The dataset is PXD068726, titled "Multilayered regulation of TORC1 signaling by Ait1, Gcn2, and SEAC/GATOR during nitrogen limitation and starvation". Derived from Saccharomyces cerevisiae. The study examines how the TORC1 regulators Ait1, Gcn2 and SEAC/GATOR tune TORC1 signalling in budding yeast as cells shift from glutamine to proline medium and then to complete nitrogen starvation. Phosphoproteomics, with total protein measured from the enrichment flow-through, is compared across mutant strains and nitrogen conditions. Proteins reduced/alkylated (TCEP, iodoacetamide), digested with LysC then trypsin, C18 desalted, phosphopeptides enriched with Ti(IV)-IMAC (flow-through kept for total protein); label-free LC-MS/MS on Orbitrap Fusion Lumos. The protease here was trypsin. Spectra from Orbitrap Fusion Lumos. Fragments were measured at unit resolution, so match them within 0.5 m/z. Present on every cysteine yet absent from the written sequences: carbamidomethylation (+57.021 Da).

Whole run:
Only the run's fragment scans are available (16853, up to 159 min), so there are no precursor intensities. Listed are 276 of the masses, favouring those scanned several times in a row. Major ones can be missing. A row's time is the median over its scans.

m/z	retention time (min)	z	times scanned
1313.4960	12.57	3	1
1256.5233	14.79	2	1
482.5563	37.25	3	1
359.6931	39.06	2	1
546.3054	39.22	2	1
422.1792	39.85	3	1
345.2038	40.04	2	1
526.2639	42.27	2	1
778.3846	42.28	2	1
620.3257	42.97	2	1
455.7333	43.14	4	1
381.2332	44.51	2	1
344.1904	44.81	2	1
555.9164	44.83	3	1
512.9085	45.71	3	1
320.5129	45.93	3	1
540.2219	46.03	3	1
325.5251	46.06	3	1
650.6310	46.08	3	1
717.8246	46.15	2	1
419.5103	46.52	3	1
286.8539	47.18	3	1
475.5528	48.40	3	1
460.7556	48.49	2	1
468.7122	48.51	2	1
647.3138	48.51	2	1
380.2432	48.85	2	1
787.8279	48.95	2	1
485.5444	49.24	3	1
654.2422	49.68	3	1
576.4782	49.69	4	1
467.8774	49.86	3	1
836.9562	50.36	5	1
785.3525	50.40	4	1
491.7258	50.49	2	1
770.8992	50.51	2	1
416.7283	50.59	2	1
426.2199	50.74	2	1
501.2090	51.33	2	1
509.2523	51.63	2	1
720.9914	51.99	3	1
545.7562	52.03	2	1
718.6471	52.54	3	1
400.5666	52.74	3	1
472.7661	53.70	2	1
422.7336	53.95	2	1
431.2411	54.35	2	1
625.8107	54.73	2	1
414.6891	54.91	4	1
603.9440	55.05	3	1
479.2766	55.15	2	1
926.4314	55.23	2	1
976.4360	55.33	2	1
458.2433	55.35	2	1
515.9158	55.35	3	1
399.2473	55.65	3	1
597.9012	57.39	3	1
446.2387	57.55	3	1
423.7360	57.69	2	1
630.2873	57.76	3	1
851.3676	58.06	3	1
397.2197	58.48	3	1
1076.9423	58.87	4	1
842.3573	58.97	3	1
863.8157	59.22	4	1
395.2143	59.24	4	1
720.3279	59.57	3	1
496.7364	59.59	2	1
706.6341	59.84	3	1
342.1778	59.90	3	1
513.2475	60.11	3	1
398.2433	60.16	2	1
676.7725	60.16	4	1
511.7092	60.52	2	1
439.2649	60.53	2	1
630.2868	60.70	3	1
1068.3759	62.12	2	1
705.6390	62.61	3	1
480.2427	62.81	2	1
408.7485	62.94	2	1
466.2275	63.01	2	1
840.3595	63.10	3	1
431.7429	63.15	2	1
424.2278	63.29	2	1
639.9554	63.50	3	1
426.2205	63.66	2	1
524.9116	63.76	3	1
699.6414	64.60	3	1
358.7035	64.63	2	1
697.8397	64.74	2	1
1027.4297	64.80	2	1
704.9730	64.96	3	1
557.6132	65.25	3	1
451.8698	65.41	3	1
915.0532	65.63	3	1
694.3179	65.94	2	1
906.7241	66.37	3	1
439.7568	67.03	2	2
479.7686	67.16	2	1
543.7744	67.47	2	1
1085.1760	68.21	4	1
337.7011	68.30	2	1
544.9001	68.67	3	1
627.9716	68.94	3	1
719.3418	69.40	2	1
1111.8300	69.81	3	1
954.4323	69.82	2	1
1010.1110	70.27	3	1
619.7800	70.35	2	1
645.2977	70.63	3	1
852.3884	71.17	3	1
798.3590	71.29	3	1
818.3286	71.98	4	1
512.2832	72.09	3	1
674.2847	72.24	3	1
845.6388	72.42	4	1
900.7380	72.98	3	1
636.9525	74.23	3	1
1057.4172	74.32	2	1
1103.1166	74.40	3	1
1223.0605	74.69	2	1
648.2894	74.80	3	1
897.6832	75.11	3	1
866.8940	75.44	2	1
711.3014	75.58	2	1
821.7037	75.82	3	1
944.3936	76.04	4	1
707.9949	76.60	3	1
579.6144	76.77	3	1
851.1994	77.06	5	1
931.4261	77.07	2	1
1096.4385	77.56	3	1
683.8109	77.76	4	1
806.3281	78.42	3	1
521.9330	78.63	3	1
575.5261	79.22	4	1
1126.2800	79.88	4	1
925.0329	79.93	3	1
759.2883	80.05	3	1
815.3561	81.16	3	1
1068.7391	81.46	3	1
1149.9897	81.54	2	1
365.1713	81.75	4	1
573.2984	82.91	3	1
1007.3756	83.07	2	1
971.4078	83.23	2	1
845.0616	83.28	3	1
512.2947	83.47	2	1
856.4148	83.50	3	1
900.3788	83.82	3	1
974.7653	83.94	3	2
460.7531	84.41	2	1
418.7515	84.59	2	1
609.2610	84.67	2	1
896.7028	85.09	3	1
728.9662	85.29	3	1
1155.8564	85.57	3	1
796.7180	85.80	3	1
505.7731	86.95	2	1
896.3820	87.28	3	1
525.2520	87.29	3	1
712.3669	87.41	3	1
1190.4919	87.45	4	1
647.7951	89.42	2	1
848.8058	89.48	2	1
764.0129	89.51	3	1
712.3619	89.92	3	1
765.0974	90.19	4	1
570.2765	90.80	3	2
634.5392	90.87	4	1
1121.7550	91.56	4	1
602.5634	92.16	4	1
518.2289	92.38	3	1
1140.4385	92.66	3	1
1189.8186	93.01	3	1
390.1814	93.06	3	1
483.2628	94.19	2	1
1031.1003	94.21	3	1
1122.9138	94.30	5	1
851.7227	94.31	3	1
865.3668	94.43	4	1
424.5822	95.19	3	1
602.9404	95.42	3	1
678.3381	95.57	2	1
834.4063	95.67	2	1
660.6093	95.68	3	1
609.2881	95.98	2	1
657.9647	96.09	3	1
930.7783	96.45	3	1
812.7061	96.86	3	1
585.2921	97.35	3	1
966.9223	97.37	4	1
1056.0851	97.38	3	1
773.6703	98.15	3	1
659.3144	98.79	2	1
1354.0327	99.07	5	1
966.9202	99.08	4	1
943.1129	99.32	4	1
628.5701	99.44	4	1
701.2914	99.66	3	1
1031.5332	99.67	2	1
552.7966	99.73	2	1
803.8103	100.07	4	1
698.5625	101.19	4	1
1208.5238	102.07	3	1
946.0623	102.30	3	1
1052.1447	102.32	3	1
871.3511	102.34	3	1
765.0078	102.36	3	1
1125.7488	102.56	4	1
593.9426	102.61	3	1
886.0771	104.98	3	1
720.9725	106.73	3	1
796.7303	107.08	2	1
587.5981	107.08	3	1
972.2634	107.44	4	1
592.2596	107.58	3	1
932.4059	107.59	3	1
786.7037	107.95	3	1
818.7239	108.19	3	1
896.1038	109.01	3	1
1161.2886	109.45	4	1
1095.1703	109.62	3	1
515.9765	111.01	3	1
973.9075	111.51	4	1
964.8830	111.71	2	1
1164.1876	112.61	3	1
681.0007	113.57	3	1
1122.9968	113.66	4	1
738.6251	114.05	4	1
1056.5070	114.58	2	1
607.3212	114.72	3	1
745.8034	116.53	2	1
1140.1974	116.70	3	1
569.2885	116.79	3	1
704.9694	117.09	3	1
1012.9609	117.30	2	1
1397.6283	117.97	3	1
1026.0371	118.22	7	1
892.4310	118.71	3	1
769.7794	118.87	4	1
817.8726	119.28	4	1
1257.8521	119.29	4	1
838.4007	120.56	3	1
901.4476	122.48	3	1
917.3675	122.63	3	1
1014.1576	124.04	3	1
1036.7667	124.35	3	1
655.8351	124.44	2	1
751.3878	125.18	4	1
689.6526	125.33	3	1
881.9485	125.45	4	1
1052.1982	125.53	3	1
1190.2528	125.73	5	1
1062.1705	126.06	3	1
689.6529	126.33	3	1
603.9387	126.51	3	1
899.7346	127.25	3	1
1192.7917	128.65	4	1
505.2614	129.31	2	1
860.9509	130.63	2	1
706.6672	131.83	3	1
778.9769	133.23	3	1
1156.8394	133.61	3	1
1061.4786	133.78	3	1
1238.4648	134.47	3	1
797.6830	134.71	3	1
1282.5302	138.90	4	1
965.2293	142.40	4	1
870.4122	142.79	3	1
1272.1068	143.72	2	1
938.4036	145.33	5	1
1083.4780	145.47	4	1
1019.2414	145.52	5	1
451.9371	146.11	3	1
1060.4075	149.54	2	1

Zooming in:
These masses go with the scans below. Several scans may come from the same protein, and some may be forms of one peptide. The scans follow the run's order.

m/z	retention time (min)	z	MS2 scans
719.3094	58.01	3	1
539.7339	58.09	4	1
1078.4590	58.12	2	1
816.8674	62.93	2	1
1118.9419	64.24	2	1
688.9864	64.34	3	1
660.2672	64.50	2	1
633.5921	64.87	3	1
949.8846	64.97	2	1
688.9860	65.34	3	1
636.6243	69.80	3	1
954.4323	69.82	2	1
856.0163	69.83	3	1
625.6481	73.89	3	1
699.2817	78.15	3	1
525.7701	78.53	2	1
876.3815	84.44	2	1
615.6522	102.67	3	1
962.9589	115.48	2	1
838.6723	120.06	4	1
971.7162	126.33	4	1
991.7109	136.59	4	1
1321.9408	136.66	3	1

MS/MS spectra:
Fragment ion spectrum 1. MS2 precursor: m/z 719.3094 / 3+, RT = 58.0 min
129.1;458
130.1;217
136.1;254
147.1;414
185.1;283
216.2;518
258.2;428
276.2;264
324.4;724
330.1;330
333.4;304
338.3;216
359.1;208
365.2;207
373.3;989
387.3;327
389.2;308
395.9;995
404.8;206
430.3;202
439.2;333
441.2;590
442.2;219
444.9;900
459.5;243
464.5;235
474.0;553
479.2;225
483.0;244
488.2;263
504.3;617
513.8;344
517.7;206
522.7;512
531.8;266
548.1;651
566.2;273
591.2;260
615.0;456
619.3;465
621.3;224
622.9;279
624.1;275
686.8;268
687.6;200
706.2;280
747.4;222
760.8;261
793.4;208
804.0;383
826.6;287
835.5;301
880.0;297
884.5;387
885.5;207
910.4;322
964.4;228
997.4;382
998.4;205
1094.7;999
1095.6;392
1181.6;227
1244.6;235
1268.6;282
Ranked matches:
  T(ph)RSNPHDSSPSYQDDLEK (0.85)
  TRS(ph)NPHDSSPSYQDDLEK (0.10)
Positional isomers that this scan does not fully resolve.
Source protein: Epsin-2 (ENT2, Q05785)
Ions assigned (top candidate):
147.1,y1
276.2,y2
389.2,y3
504.3,y4
619.3,y5
747.4,y6
910.4,y7
997.4,y8
1094.7,y9
548.1,y9(2+)
1181.6,y10
591.2,y10(2+)
1268.6,y11
444.9,b7(2+)
488.2,b8(2+)
531.8,b9(2+)
884.5,b15(2+)
129.1,y1-H2O
441.2,b4-H3PO4
338.3,b6-H3PO4(2+)
395.9,b7-H3PO4(2+)
439.2,b8-H3PO4(2+)
964.4,b9-H3PO4
483.0,b9-H3PO4(2+)
522.7,b9-H2O(2+)
835.5,b15-H3PO4(2+)
387.3,b6(2+) or b10(3+)
686.8,parent-H3PO4(3+)
136.1,Imm-Y
442.2,b4-H3PO4 13C
998.4,y8 13C
1095.6,y9 13C

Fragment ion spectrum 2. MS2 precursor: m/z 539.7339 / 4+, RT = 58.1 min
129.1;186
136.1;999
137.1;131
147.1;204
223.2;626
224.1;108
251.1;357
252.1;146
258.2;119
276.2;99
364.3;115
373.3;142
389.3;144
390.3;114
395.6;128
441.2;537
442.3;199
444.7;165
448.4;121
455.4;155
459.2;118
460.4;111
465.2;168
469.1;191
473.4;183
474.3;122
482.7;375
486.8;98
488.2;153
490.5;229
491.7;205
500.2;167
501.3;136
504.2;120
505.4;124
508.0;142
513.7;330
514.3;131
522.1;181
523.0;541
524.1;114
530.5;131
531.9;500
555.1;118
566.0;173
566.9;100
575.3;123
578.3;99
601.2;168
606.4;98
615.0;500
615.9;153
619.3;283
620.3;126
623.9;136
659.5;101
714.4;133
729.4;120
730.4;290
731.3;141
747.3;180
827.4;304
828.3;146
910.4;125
The same neutral mass as scan 1, at another charge and at about the same time. The peaks in common include scan 1's b9(2+), y1, y2, y3, y4, y5, y6 and y7.
Ranked matches:
  T(ph)RSNPHDSSPSYQDDLEK (0.95)
Source protein: Epsin-2 (ENT2, Q05785)
Ions assigned:
147.1,y1
276.2,y2
389.3,y3
504.2,y4
619.3,y5
747.3,y6
910.4,y7
444.7,b7(2+)
488.2,b8(2+)
531.9,b9(2+)
623.9,b11(2+)
258.2,y2-H2O
730.4,y6-NH3
441.2,b4-H3PO4
522.1,b4-NH3
395.6,b7-H3PO4(2+)
482.7,b9-H3PO4(2+)
136.1,Imm-Y
442.3,b4-H3PO4 13C
620.3,y5 13C
731.3,y6-NH3 13C

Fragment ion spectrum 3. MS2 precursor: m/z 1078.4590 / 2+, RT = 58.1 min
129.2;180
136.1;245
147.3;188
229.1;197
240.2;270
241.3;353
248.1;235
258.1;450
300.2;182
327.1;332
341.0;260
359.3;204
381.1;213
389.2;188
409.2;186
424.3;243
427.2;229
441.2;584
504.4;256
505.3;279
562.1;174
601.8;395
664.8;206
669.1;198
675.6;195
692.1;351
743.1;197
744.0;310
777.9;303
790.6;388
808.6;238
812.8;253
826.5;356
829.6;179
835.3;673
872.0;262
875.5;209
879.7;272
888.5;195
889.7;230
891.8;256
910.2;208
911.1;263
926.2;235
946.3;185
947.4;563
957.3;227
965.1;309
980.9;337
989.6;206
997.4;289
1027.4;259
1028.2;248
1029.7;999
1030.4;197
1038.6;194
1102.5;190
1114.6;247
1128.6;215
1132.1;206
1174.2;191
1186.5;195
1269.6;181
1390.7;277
The same neutral mass as scan 1, in a different charge state and at about the same time. Recurring here: that scan's y1, y3, y4 and y8.
Ranked matches:
  T(ph)RSNPHDSSPSYQDDLEK (0.75)
  TRS(ph)NPHDSSPSYQDDLEK (0.25)
Positional isomers that this scan does not fully resolve.
Source protein: Epsin-2 (ENT2, Q05785)
Ions assigned (top candidate):
147.3,y1
389.2,y3
504.4,y4
997.4,y8
692.1,y12(2+)
888.5,b7
129.2,y1-H2O
258.1,y2-H2O
240.2,b2-H3PO4
327.1,b3-H3PO4
441.2,b4-H3PO4
790.6,b7-H3PO4
957.3,b8-H2O
777.9,b14-H3PO4(2+)
835.3,b15-H3PO4(2+)
947.4,a8
910.2,y7 or y16(2+)
1029.7,parent-H3PO4(2+)
136.1,Imm-Y

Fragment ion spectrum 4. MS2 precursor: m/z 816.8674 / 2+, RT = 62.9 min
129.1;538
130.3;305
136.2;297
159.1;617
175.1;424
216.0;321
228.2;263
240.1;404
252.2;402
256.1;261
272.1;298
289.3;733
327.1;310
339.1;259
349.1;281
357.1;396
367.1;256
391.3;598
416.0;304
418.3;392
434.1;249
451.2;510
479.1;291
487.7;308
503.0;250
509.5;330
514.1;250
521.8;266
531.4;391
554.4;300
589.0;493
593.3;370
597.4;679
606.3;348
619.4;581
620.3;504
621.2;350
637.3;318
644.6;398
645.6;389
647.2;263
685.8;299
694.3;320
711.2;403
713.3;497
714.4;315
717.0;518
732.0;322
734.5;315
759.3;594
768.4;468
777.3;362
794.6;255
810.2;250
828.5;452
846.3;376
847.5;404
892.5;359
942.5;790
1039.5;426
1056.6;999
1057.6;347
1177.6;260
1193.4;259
Ranked matches:
  INNHNNDS(ph)ILENR (0.99)
Source protein: 2-deoxy-glucose resistant protein 2 (DGR2, P32330)
Ions assigned:
175.1,y1
289.3,y2
418.3,y3
531.4,y4
644.6,y5
228.2,b2
479.1,b4
593.3,b5
272.1,y2-NH3
713.3,y6-H3PO4
828.5,y7-H3PO4
942.5,y8-H3PO4
1056.6,y9-H3PO4
1193.4,y10-H3PO4
503.0,b9-H3PO4(2+)
1057.6,y9-H3PO4 13C

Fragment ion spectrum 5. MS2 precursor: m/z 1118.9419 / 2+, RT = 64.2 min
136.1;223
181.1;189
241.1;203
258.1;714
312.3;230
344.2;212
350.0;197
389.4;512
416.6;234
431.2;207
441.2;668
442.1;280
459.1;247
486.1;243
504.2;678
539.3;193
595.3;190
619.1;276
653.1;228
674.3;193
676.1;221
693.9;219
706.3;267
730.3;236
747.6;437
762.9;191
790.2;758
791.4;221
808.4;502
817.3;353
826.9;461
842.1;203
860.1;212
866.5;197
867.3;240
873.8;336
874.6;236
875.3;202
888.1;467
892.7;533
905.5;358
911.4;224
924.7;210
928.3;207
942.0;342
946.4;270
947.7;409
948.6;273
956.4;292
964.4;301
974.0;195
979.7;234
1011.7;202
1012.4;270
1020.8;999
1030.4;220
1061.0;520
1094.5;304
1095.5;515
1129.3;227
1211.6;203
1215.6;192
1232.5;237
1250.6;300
Ranked matches:
  TRS(ph)NPHDSS(ph)PSYQDDLEK picked at isotope +1 (0.25)
  TRSNPHDS(ph)S(ph)PSYQDDLEK picked at isotope +1 (0.25)
  TRS(ph)NPHDS(ph)SPSYQDDLEK picked at isotope +1 (0.10)
  T(ph)RSNPHDSS(ph)PSYQDDLEK picked at isotope +1 (0.10)
Positional isomers that this scan does not fully resolve.
Source protein: Epsin-2 (ENT2, Q05785), if the peptide is right
Ions assigned (top candidate):
389.4,y3
504.2,y4
747.6,y6
1094.5,y9
258.1,b2
539.3,b4
888.1,b7
486.1,y4-H2O
730.3,y6-NH3
1250.6,y11-H3PO4
241.1,b2-NH3
441.2,b4-H3PO4
790.2,b7-H3PO4
619.1,y5 or b5-NH3
136.1,Imm-Y

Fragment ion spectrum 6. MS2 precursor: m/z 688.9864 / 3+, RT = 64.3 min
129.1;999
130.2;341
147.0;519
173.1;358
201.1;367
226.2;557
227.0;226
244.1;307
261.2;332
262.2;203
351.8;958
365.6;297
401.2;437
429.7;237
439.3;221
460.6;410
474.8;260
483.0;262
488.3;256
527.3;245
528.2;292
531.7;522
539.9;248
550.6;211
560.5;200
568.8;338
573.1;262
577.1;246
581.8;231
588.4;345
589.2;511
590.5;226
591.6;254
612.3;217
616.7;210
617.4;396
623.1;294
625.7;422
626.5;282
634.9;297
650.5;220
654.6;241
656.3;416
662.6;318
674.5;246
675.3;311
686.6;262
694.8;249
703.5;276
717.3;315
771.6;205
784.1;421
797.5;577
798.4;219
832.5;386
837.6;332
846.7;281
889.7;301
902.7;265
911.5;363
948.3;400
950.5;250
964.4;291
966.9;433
Ranked matches:
  RRSSY(ph)AFNNGN(deam)GATNLNK (0.85)
Source protein: Deadenylation-dependent mRNA-decapping factor PAT1 (PAT1, P25644)
Ions assigned:
147.0,y1
261.2,y2
488.3,y4
589.2,y5
717.3,y7
832.5,y8
365.6,b5(2+)
401.2,b6(2+)
948.3,b7
474.8,b7(2+)
531.7,b8(2+)
617.4,b10(2+)
703.5,b12(2+)
846.7,b15(2+)
902.7,b16(2+)
129.1,a1 or y1-H2O
244.1,b4(2+) or y2-NH3

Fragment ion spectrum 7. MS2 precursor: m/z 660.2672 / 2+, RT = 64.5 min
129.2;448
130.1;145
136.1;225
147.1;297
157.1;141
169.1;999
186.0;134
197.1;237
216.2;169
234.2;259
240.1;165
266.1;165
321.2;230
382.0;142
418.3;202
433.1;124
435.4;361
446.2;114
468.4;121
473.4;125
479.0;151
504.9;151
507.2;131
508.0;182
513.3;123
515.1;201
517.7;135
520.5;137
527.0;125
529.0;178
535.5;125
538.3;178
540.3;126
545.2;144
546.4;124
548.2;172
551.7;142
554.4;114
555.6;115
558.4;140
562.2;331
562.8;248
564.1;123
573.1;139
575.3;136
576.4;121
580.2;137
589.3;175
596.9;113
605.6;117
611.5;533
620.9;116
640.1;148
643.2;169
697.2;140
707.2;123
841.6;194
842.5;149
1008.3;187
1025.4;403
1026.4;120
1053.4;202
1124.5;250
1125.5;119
Ranked matches:
  PVS(ph)DSGFDNSSK (0.95)
Source protein: Uridine permease (FUI1, P38196)
Ions assigned:
147.1,y1
234.2,y2
321.2,y3
435.4,y4
697.2,y6
841.6,y8
562.2,y10(2+)
197.1,b2
129.2,y1-H2O
216.2,y2-H2O
418.3,y4-NH3
1025.4,y10-H3PO4
1124.5,y11-H3PO4
266.1,b3-H3PO4
468.4,b5-H3PO4
548.2,b5-H2O
169.1,a2
538.3,a5
479.0,y9(2+) or b4
611.5,parent-H3PO4(2+)
1026.4,y10-H3PO4 13C
1125.5,y11-H3PO4 13C

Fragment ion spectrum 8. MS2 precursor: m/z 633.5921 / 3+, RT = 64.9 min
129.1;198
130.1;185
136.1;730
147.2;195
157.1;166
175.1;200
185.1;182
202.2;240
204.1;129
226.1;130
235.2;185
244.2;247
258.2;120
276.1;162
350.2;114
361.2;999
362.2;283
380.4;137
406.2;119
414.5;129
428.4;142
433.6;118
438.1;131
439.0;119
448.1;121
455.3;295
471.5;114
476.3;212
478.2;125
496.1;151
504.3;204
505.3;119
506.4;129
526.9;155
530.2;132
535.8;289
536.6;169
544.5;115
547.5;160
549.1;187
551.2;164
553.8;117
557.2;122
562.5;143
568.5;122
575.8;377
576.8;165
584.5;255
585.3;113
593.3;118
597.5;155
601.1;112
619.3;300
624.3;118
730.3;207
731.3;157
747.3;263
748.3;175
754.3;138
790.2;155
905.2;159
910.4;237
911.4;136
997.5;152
Relative to scan 1, the neutral mass is about 257.15 Da lighter. Shared peaks include that scan's y1, y4, y5, y7 and y8.
Ranked matches:
  SNPHDSS(ph)PSYQDDLEK (0.70)
  SNPHDS(ph)SPSYQDDLEK (0.25)
Positional isomers that this scan does not fully resolve.
Source protein: Epsin-2 (ENT2, Q05785)
Ions assigned (top candidate):
147.2,y1
504.3,y4
619.3,y5
910.4,y7
997.5,y8
202.2,b2
551.2,b5
129.1,y1-H2O
258.2,y2-H2O
185.1,b2-NH3
276.1,y2 or b5(2+)
601.1,parent-H3PO4(3+)
136.1,Imm-Y
911.4,y7 13C

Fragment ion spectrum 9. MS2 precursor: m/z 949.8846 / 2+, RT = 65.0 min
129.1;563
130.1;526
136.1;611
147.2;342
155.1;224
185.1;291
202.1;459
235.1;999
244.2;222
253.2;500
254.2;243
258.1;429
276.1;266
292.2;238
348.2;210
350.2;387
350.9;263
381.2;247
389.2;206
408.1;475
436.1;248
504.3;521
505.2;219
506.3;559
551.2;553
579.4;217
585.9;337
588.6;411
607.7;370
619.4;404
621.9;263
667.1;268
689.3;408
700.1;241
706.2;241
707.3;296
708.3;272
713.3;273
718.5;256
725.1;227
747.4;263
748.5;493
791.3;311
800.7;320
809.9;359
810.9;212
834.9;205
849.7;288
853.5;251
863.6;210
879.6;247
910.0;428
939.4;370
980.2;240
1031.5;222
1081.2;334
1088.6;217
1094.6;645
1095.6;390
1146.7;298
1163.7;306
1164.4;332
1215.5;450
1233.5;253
Ranked matches:
  SNPHDS(ph)SPSYQDDLEK (0.45)
  SNPHDSS(ph)PSYQDDLEK (0.40)
  SNPHDSSPS(ph)YQDDLEK (0.10)
Positional isomers that this scan does not fully resolve.
Source protein: Epsin-2 (ENT2, Q05785)
Ions assigned (top candidate):
147.2,y1
276.1,y2
389.2,y3
504.3,y4
619.4,y5
747.4,y6
1094.6,y9
849.7,y14(2+)
202.1,b2
436.1,b4
551.2,b5
718.5,b6
129.1,y1-H2O
185.1,b2-NH3
700.1,b6-H2O
707.3,b7-H3PO4
800.7,y14-H3PO4(2+) or y13(2+)
136.1,Imm-Y
505.2,y4 13C
1095.6,y9 13C

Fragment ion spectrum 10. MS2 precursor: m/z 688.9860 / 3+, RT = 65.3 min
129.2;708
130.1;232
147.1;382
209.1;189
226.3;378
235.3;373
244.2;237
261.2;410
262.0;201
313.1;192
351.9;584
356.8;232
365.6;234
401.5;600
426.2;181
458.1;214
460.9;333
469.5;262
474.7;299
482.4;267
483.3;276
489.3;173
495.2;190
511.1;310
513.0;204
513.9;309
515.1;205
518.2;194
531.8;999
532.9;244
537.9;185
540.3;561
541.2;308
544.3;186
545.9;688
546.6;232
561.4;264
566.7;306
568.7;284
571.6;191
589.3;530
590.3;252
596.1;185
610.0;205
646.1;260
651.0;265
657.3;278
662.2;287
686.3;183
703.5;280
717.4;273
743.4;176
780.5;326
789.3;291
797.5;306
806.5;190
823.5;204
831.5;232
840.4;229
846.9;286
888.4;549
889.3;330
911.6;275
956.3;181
Same precursor as scan 6. A modification may sit on another residue here, which would move the fragments between the two sites. Shared peaks include scan 6's b6(2+), b7(2+), b8(2+), b12(2+), y1, y2, y5 and y7.
Ranked matches:
  RRSSY(ph)AFNN(deam)GNGATNLNK (0.50)
  RRSSY(ph)AFNNGN(deam)GATNLNK (0.35)
Source protein: Deadenylation-dependent mRNA-decapping factor PAT1 (PAT1, P25644)
Ions assigned (top candidate):
147.1,y1
261.2,y2
589.3,y5
717.4,y7
831.5,y8
888.4,y9
313.1,b2
365.6,b5(2+)
401.5,b6(2+)
474.7,b7(2+)
531.8,b8(2+)
703.5,b12(2+)
789.3,b14(2+)
129.2,a1 or y1-H2O
244.2,b4(2+) or y2-NH3
590.3,y5 13C
889.3,y9 13C

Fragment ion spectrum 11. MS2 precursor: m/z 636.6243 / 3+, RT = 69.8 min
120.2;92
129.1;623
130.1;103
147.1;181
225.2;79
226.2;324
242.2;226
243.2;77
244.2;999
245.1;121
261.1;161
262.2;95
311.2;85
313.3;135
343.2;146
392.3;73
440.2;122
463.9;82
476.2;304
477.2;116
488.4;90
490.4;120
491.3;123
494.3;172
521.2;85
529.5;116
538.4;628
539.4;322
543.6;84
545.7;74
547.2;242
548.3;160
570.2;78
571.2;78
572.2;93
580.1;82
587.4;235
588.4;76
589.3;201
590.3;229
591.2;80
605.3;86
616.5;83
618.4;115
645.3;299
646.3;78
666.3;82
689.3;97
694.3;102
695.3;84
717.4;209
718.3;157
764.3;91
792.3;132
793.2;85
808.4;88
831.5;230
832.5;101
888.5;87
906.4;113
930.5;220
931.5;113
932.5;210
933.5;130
Compared with scan 6, this peptide measures about 157.09 Da lighter. The peaks in common include that scan's y1, y2, y4, y5 and y7.
Ranked matches:
  RS(ph)SYAFNNGNGATNLNK (0.60)
  RSS(ph)YAFNNGNGATNLNK (0.40)
Positional isomers that this scan does not fully resolve.
Source protein: Deadenylation-dependent mRNA-decapping factor PAT1 (PAT1, P25644)
Ions assigned (top candidate):
147.1,y1
261.1,y2
488.4,y4
589.3,y5
717.4,y7
831.5,y8
888.5,y9
645.3,b5
792.3,b6
906.4,b7
226.2,b2-H3PO4
476.2,b4-H3PO4
694.3,b6-H3PO4
808.4,b7-H3PO4
490.4,b9-H3PO4(2+)
587.4,b10-H2O(2+)
764.3,a6
129.1,a1 or y1-H2O
547.2,b5-H3PO4 or b10-H3PO4(2+)
120.2,Imm-F
477.2,b4-H3PO4 13C
646.3,b5 13C
793.2,b6 13C

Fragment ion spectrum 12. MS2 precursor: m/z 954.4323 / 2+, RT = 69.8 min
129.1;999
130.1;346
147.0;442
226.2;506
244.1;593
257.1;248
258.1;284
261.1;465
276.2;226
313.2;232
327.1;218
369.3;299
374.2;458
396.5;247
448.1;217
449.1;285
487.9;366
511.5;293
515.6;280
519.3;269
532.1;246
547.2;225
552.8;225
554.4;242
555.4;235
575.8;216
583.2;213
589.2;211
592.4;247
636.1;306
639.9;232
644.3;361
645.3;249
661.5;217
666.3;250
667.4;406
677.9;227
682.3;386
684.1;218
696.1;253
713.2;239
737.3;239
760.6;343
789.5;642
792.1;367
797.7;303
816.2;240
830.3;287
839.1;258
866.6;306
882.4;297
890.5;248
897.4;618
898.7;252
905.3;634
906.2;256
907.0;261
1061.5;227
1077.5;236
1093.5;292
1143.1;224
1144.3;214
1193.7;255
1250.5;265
Compared with scan 6, the neutral mass is about 157.09 Da lighter. Shared peaks include that scan's y1, y2 and y5.
Ranked matches:
  RS(ph)SYAFNNGNGATNLNK (0.90)
  RSS(ph)YAFNNGNGATNLNK (0.05)
Positional isomers that this scan does not fully resolve.
Source protein: Deadenylation-dependent mRNA-decapping factor PAT1 (PAT1, P25644)
Ions assigned (top candidate):
147.0,y1
261.1,y2
374.2,y3
589.2,y5
792.1,b6
244.1,y2-NH3
226.2,b2-H3PO4
313.2,b3-H3PO4
547.2,b5-H3PO4
1093.5,b10-H3PO4
575.8,b11-H3PO4(2+)
129.1,a1 or y1-H2O
905.3,parent-H3PO4(2+)

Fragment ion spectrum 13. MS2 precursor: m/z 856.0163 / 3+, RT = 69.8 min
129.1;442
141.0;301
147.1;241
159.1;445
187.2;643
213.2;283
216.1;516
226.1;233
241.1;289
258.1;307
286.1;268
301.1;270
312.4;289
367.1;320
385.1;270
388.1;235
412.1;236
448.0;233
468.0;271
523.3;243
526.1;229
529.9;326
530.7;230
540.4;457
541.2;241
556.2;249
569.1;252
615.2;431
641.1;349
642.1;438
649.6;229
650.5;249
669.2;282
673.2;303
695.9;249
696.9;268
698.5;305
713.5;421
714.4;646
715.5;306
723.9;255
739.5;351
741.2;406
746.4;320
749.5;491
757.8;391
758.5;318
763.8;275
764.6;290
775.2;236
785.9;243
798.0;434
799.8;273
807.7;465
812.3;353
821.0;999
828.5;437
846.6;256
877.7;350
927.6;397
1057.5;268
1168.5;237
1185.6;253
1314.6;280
Ranked matches:
  GEENGEVINT(ph)EEEEEEEHQQK (0.99)
Source protein: Nuclear polyadenylated RNA-binding protein 3 (NAB3, P38996)
Ions assigned:
147.1,y1
540.4,y4
927.6,y7
1185.6,y9
1314.6,y10
187.2,b2
828.5,b8
523.3,y4-NH3
1168.5,y9-NH3
763.8,y12-H3PO4(2+)
877.7,y14-H3PO4(2+)
159.1,a2

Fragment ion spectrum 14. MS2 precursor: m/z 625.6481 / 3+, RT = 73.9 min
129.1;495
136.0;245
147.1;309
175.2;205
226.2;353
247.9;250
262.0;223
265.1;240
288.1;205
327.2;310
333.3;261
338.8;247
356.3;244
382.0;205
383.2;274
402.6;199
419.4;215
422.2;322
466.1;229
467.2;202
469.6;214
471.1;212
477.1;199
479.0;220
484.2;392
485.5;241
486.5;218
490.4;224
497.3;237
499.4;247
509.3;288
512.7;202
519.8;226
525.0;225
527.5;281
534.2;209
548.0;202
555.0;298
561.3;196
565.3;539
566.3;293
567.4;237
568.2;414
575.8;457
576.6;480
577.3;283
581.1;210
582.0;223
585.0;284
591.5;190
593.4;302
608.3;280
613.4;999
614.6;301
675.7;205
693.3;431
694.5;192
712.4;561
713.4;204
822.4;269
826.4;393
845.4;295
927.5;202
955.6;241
Ranked matches:
  RLLTEVNEEQAS(ph)HLR (0.99)
Source protein: Protein SSO1 (SSO1, P32867)
Ions assigned:
175.2,y1
288.1,y2
383.2,b3
484.2,b4
613.4,b5
712.4,b6
826.4,b7
955.6,b8
565.3,y5-H3PO4
693.3,y6-H3PO4
129.1,a1
593.4,parent-H3PO4(3+)
614.6,b5 13C
694.5,y6-H3PO4 13C
713.4,b6 13C

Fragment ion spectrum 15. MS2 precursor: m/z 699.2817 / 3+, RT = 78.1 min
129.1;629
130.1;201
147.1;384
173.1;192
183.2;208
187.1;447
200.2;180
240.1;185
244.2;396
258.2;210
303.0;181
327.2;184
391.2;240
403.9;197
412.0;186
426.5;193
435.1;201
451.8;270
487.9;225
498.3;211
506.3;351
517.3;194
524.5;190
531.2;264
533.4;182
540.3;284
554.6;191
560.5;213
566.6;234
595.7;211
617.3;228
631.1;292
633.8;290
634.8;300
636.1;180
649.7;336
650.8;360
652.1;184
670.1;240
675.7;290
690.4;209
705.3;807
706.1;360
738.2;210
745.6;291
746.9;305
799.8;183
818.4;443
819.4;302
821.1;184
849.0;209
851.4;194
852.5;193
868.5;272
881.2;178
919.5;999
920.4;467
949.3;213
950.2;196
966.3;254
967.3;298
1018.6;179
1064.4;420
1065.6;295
Ranked matches:
  KDT(ph)DS(ph)ENNITIAQDDEK (0.99)
Source protein: Uridine permease (FUI1, P38196)
Ions assigned:
147.1,y1
391.2,y3
506.3,y4
705.3,y6
818.4,y7
919.5,y8
244.2,b2
1064.4,b8
129.1,y1-H2O
258.2,y2-H2O
617.3,y5-NH3
327.2,b3-H3PO4
738.2,b6-H3PO4
746.9,b13-H3PO4(2+)
540.3,b4 or b9-H3PO4(2+)
966.3,b8-H3PO4 or b16-H2O(2+)
706.1,y6 13C
819.4,y7 13C
920.4,y8 13C

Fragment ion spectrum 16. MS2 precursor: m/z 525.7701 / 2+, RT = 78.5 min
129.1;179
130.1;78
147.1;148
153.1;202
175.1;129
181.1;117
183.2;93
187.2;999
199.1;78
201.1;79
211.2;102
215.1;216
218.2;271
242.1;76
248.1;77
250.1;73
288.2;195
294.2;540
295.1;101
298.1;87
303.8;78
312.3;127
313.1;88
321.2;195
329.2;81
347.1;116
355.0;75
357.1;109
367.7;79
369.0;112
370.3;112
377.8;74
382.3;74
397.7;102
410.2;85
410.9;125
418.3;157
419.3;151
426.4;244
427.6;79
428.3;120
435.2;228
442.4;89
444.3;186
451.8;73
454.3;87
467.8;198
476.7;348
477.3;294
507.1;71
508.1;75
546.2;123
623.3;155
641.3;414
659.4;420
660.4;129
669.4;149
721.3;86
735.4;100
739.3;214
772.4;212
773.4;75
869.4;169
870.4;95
Ranked matches:
  T(ph)PLLQAEAK (0.99)
Source protein: Uncharacterized protein YMR181C (YMR181C, Q03231)
Ions assigned:
147.1,y1
218.2,y2
347.1,y3
418.3,y4
546.2,y5
659.4,y6
772.4,y7
869.4,y8
435.2,y8(2+)
129.1,y1-H2O
329.2,y3-H2O
377.8,y7-H2O(2+)
181.1,b2-H3PO4
294.2,b3-H3PO4
735.4,b7-H3PO4
476.7,parent-H3PO4(2+)
660.4,y6 13C
773.4,y7 13C
870.4,y8 13C

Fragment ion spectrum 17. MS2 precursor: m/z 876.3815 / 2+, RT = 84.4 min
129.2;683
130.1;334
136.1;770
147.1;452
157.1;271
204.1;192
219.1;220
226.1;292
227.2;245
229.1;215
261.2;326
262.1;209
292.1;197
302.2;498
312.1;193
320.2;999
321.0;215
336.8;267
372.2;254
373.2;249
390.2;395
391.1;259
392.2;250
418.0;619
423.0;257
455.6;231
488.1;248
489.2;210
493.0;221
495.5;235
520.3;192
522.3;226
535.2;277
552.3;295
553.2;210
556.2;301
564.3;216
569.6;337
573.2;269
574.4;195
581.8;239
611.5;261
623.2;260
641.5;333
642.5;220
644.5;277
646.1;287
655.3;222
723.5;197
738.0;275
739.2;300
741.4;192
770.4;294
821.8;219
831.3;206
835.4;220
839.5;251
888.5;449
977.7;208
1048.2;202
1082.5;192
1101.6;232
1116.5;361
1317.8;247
Against scan 6, the neutral mass is about 313.19 Da lighter. Shared peaks include that scan's y1, y2 and y4.
Ranked matches:
  SS(ph)YAFNNGNGATNLNK (0.60)
  S(ph)SYAFNNGNGATNLNK (0.35)
Positional isomers that this scan does not fully resolve.
Source protein: Deadenylation-dependent mRNA-decapping factor PAT1 (PAT1, P25644)
Ions assigned (top candidate):
147.1,y1
261.2,y2
488.1,y4
888.5,y9
1116.5,y11
418.0,b3
489.2,b4
129.2,y1-H2O
157.1,b2-H3PO4
320.2,b3-H3PO4
390.2,a3
136.1,Imm-Y

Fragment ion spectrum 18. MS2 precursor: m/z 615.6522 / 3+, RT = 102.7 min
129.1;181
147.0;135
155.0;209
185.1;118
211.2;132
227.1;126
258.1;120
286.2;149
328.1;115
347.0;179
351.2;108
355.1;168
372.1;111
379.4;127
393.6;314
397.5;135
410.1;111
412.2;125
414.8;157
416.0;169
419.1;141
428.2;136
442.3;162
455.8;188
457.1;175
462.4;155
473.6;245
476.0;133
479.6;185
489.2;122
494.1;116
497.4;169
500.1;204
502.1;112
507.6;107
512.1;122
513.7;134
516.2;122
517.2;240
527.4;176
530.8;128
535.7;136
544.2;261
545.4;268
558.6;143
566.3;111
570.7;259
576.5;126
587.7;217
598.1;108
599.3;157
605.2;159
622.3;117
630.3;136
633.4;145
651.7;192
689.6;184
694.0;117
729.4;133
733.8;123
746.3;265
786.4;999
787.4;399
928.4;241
Ranked matches:
  HT(ph)SVAGLVTIPGSPTTAR (0.50)
  HTS(ph)VAGLVTIPGSPTTAR (0.45)
Positional isomers that this scan does not fully resolve.
Source protein: Serine/threonine-protein kinase KIN4 (KIN4, Q01919)
Ions assigned (top candidate):
347.0,y3
545.4,y5
786.4,y8
393.6,y8(2+)
633.4,b6
746.3,b7
558.6,b12-H3PO4(2+)
787.4,y8 13C

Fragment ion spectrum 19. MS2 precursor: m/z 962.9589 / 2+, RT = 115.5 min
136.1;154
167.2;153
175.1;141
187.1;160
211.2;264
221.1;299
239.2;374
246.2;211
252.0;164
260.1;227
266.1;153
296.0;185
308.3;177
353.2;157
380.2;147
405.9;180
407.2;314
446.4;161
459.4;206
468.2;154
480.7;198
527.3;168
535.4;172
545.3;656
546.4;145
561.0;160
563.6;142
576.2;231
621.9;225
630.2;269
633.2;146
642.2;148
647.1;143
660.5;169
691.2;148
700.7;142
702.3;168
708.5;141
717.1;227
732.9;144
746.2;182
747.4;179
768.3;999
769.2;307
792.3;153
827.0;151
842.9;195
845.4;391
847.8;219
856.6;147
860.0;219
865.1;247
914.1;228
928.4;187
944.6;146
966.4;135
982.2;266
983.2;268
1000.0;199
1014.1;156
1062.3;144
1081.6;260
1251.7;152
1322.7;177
Ranked matches:
  HTS(ph)VAGLVTIPGS(ph)PTTAR (0.90)
Source protein: Serine/threonine-protein kinase KIN4 (KIN4, Q01919)
Ions assigned:
175.1,y1
246.2,y2
545.3,y5
647.1,y12(2+)
239.2,b2
576.2,b5
633.2,b6
746.2,b7
845.4,b8
527.3,y5-H2O
768.3,y8-H3PO4
1081.6,y11-H3PO4
1251.7,y13-H3PO4
1322.7,y14-H3PO4
221.1,b2-H2O
407.2,b4-H3PO4
535.4,b6-H3PO4
928.4,b9-H2O
827.0,b17-H3PO4(2+)
914.1,parent-H3PO4(2+)
546.4,y5 13C
769.2,y8-H3PO4 13C

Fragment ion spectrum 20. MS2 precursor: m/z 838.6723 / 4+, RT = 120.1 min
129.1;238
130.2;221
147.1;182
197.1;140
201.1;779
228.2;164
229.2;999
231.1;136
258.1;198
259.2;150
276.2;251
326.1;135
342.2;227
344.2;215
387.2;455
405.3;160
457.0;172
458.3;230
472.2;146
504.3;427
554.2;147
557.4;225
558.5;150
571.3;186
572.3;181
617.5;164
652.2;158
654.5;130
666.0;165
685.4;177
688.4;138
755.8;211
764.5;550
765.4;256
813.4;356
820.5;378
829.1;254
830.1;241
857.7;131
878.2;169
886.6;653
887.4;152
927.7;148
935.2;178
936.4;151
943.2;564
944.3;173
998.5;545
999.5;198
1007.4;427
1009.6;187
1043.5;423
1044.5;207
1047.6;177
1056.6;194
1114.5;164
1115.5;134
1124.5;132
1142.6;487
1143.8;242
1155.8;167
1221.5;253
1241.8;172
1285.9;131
Ranked matches:
  VELTEIKDDVVQLDEPQFS(ph)RNQAIVEEK (0.99)
Source protein: Mitochondrial import receptor subunit TOM22 (TOM22, P49334)
Ions assigned:
147.1,y1
276.2,y2
405.3,y3
504.3,y4
617.5,y5
688.4,y6
878.2,y14(2+)
229.2,b2
342.2,b3
685.4,b6
1043.5,b9
1142.6,b10
1241.8,b11
129.1,y1-H2O
258.1,y2-H2O
829.1,y14-H3PO4(2+)
886.6,y15-H3PO4(2+)
943.2,y16-H3PO4(2+)
554.2,b5-H2O
201.1,a2
764.5,y13-H3PO4(2+) or y19-H2O(3+)
1044.5,b9 13C
1143.8,b10 13C

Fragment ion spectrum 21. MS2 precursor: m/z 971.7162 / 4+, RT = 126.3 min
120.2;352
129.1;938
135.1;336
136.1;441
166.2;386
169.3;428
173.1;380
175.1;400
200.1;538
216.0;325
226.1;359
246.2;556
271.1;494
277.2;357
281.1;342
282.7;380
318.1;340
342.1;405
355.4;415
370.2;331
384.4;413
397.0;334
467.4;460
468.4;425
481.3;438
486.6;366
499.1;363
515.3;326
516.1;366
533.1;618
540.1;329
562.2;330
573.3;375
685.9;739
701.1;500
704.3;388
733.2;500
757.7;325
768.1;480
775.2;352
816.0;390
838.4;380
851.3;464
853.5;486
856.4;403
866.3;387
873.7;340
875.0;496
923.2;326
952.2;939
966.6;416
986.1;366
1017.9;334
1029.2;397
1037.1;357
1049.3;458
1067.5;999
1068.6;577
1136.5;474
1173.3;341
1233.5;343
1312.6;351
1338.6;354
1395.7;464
Ranked matches:
  QTRTGNQSIS(ph)DKYSDLNTLLATGTGIDTFGNTGEAR picked at isotope +1 (0.20)
  QTRTGNQSISDKYS(ph)DLNTLLATGTGIDTFGNTGEAR picked at isotope +1 (0.20)
  QTRTGNQSISDKY(ph)SDLNTLLATGTGIDTFGNTGEAR picked at isotope +1 (0.10)
  QTRTGNQSISDKYSDLNT(ph)LLATGTGIDTFGNTGEAR picked at isotope +1 (0.10)
Positional isomers that this scan does not fully resolve.
Source protein: Epsin-2 (ENT2, Q05785), if the peptide is right
Ions assigned (top candidate):
175.1,y1
246.2,y2
533.1,y5
704.3,y7
851.3,y8
952.2,y9
1067.5,y10
1338.6,y13
1395.7,y14
120.2,Imm-F
136.1,Imm-Y
1068.6,y10 13C

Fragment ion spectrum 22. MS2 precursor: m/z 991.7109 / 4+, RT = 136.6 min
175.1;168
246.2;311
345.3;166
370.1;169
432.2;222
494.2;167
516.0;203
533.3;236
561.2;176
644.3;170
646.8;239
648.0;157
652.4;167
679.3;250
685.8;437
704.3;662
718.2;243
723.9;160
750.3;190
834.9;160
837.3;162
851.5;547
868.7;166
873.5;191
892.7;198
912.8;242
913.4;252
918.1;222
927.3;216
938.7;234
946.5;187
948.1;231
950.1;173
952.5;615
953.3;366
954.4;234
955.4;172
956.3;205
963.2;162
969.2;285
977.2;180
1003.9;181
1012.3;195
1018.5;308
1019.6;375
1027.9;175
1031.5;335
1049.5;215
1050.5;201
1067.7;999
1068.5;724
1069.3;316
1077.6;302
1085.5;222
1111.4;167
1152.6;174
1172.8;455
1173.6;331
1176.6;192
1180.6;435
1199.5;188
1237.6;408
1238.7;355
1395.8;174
Ranked matches:
  QTRTGNQSIS(ph)DKYS(ph)DLNTLLATGTGIDTFGNTGEAR picked at isotope +1 (0.15)
  QTRTGNQSISDKY(ph)S(ph)DLNTLLATGTGIDTFGNTGEAR picked at isotope +1 (0.10)
  QTRTGNQSIS(ph)DKY(ph)SDLNTLLATGTGIDTFGNTGEAR picked at isotope +1 (0.10)
  QT(ph)RTGNQSISDKYS(ph)DLNTLLATGTGIDTFGNTGEAR picked at isotope +1 (0.05)
Positional isomers that this scan does not fully resolve.
Source protein: Epsin-2 (ENT2, Q05785), if the peptide is right
Ions assigned (top candidate):
175.1,y1
246.2,y2
432.2,y4
533.3,y5
704.3,y7
851.5,y8
952.5,y9
1067.7,y10
1180.6,y11
1237.6,y12
1395.8,y14
948.1,y19(2+)
873.5,b8
1085.5,b18(2+)
1049.5,y10-H2O
953.3,y9 13C
1068.5,y10 13C
1238.7,y12 13C

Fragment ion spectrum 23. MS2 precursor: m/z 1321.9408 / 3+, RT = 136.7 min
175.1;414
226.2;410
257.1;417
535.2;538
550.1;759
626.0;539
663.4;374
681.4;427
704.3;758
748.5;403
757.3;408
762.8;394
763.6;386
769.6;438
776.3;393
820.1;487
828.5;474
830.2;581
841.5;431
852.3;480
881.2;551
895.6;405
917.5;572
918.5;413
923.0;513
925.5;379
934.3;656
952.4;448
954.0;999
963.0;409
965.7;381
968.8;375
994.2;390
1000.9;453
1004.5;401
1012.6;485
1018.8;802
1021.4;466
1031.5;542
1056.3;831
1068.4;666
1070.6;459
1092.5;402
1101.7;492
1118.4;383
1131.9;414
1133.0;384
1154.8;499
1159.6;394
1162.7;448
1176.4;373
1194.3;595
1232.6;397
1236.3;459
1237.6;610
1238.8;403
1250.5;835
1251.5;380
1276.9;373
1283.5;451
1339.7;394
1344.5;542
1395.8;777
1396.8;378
Ranked matches: not identified

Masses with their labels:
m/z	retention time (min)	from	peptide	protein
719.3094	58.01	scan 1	T(ph)RSNPHDSSPSYQDDLEK (site uncertain)	ENT2
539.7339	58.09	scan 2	T(ph)RSNPHDSSPSYQDDLEK	ENT2
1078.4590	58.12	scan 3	T(ph)RSNPHDSSPSYQDDLEK (site uncertain)	ENT2
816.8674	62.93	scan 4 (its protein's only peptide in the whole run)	INNHNNDS(ph)ILENR	DGR2 (rests on one peptide)
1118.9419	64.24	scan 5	TRS(ph)NPHDSS(ph)PSYQDDLEK picked at isotope +1 (only a guess)	ENT2, if the peptide is right
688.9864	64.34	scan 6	RRSSY(ph)AFNNGN(deam)GATNLNK	PAT1
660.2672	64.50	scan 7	PVS(ph)DSGFDNSSK	FUI1
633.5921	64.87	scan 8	SNPHDSS(ph)PSYQDDLEK (site uncertain)	ENT2
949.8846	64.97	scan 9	SNPHDS(ph)SPSYQDDLEK (site uncertain)	ENT2
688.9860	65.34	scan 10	RRSSY(ph)AFNN(deam)GNGATNLNK (uncertain)	PAT1
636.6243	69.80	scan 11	RS(ph)SYAFNNGNGATNLNK (site uncertain)	PAT1
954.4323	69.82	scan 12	RS(ph)SYAFNNGNGATNLNK (site uncertain)	PAT1
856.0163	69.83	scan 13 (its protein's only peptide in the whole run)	GEENGEVINT(ph)EEEEEEEHQQK	NAB3 (rests on one peptide)
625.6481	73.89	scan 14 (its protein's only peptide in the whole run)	RLLTEVNEEQAS(ph)HLR	SSO1 (rests on one peptide)
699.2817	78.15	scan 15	KDT(ph)DS(ph)ENNITIAQDDEK	FUI1
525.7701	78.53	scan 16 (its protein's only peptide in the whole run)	T(ph)PLLQAEAK	YMR181C (rests on one peptide)
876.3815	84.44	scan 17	SS(ph)YAFNNGNGATNLNK (site uncertain)	PAT1
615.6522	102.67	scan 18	HT(ph)SVAGLVTIPGSPTTAR (site uncertain)	KIN4
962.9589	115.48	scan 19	HTS(ph)VAGLVTIPGS(ph)PTTAR	KIN4
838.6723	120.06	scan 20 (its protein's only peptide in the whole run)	VELTEIKDDVVQLDEPQFS(ph)RNQAIVEEK	TOM22 (rests on one peptide)
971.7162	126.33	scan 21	QTRTGNQSIS(ph)DKYSDLNTLLATGTGIDTFGNTGEAR picked at isotope +1 (only a guess)	ENT2, if the peptide is right
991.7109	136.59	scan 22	QTRTGNQSIS(ph)DKYS(ph)DLNTLLATGTGIDTFGNTGEAR picked at isotope +1 (only a guess)	ENT2, if the peptide is right
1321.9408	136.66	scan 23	unknown	-

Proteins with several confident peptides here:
- Scans 1, 2, 3, 8 and 9: 2 peptides of Epsin-2 (ENT2, Q05785). These scans cover residues 165-182 of its 613 residues. Scans 5, 21 and 22 may belong here too.
- Scans 6, 10, 11, 12 and 17: 3 peptides of Deadenylation-dependent mRNA-decapping factor PAT1 (PAT1, P25644). These scans cover residues 454-471 of its 796 residues.
- Scans 7 and 15: 2 peptides of Uridine permease (FUI1, P38196). These scans cover residues 2-13 and 52-68 of its 639 residues.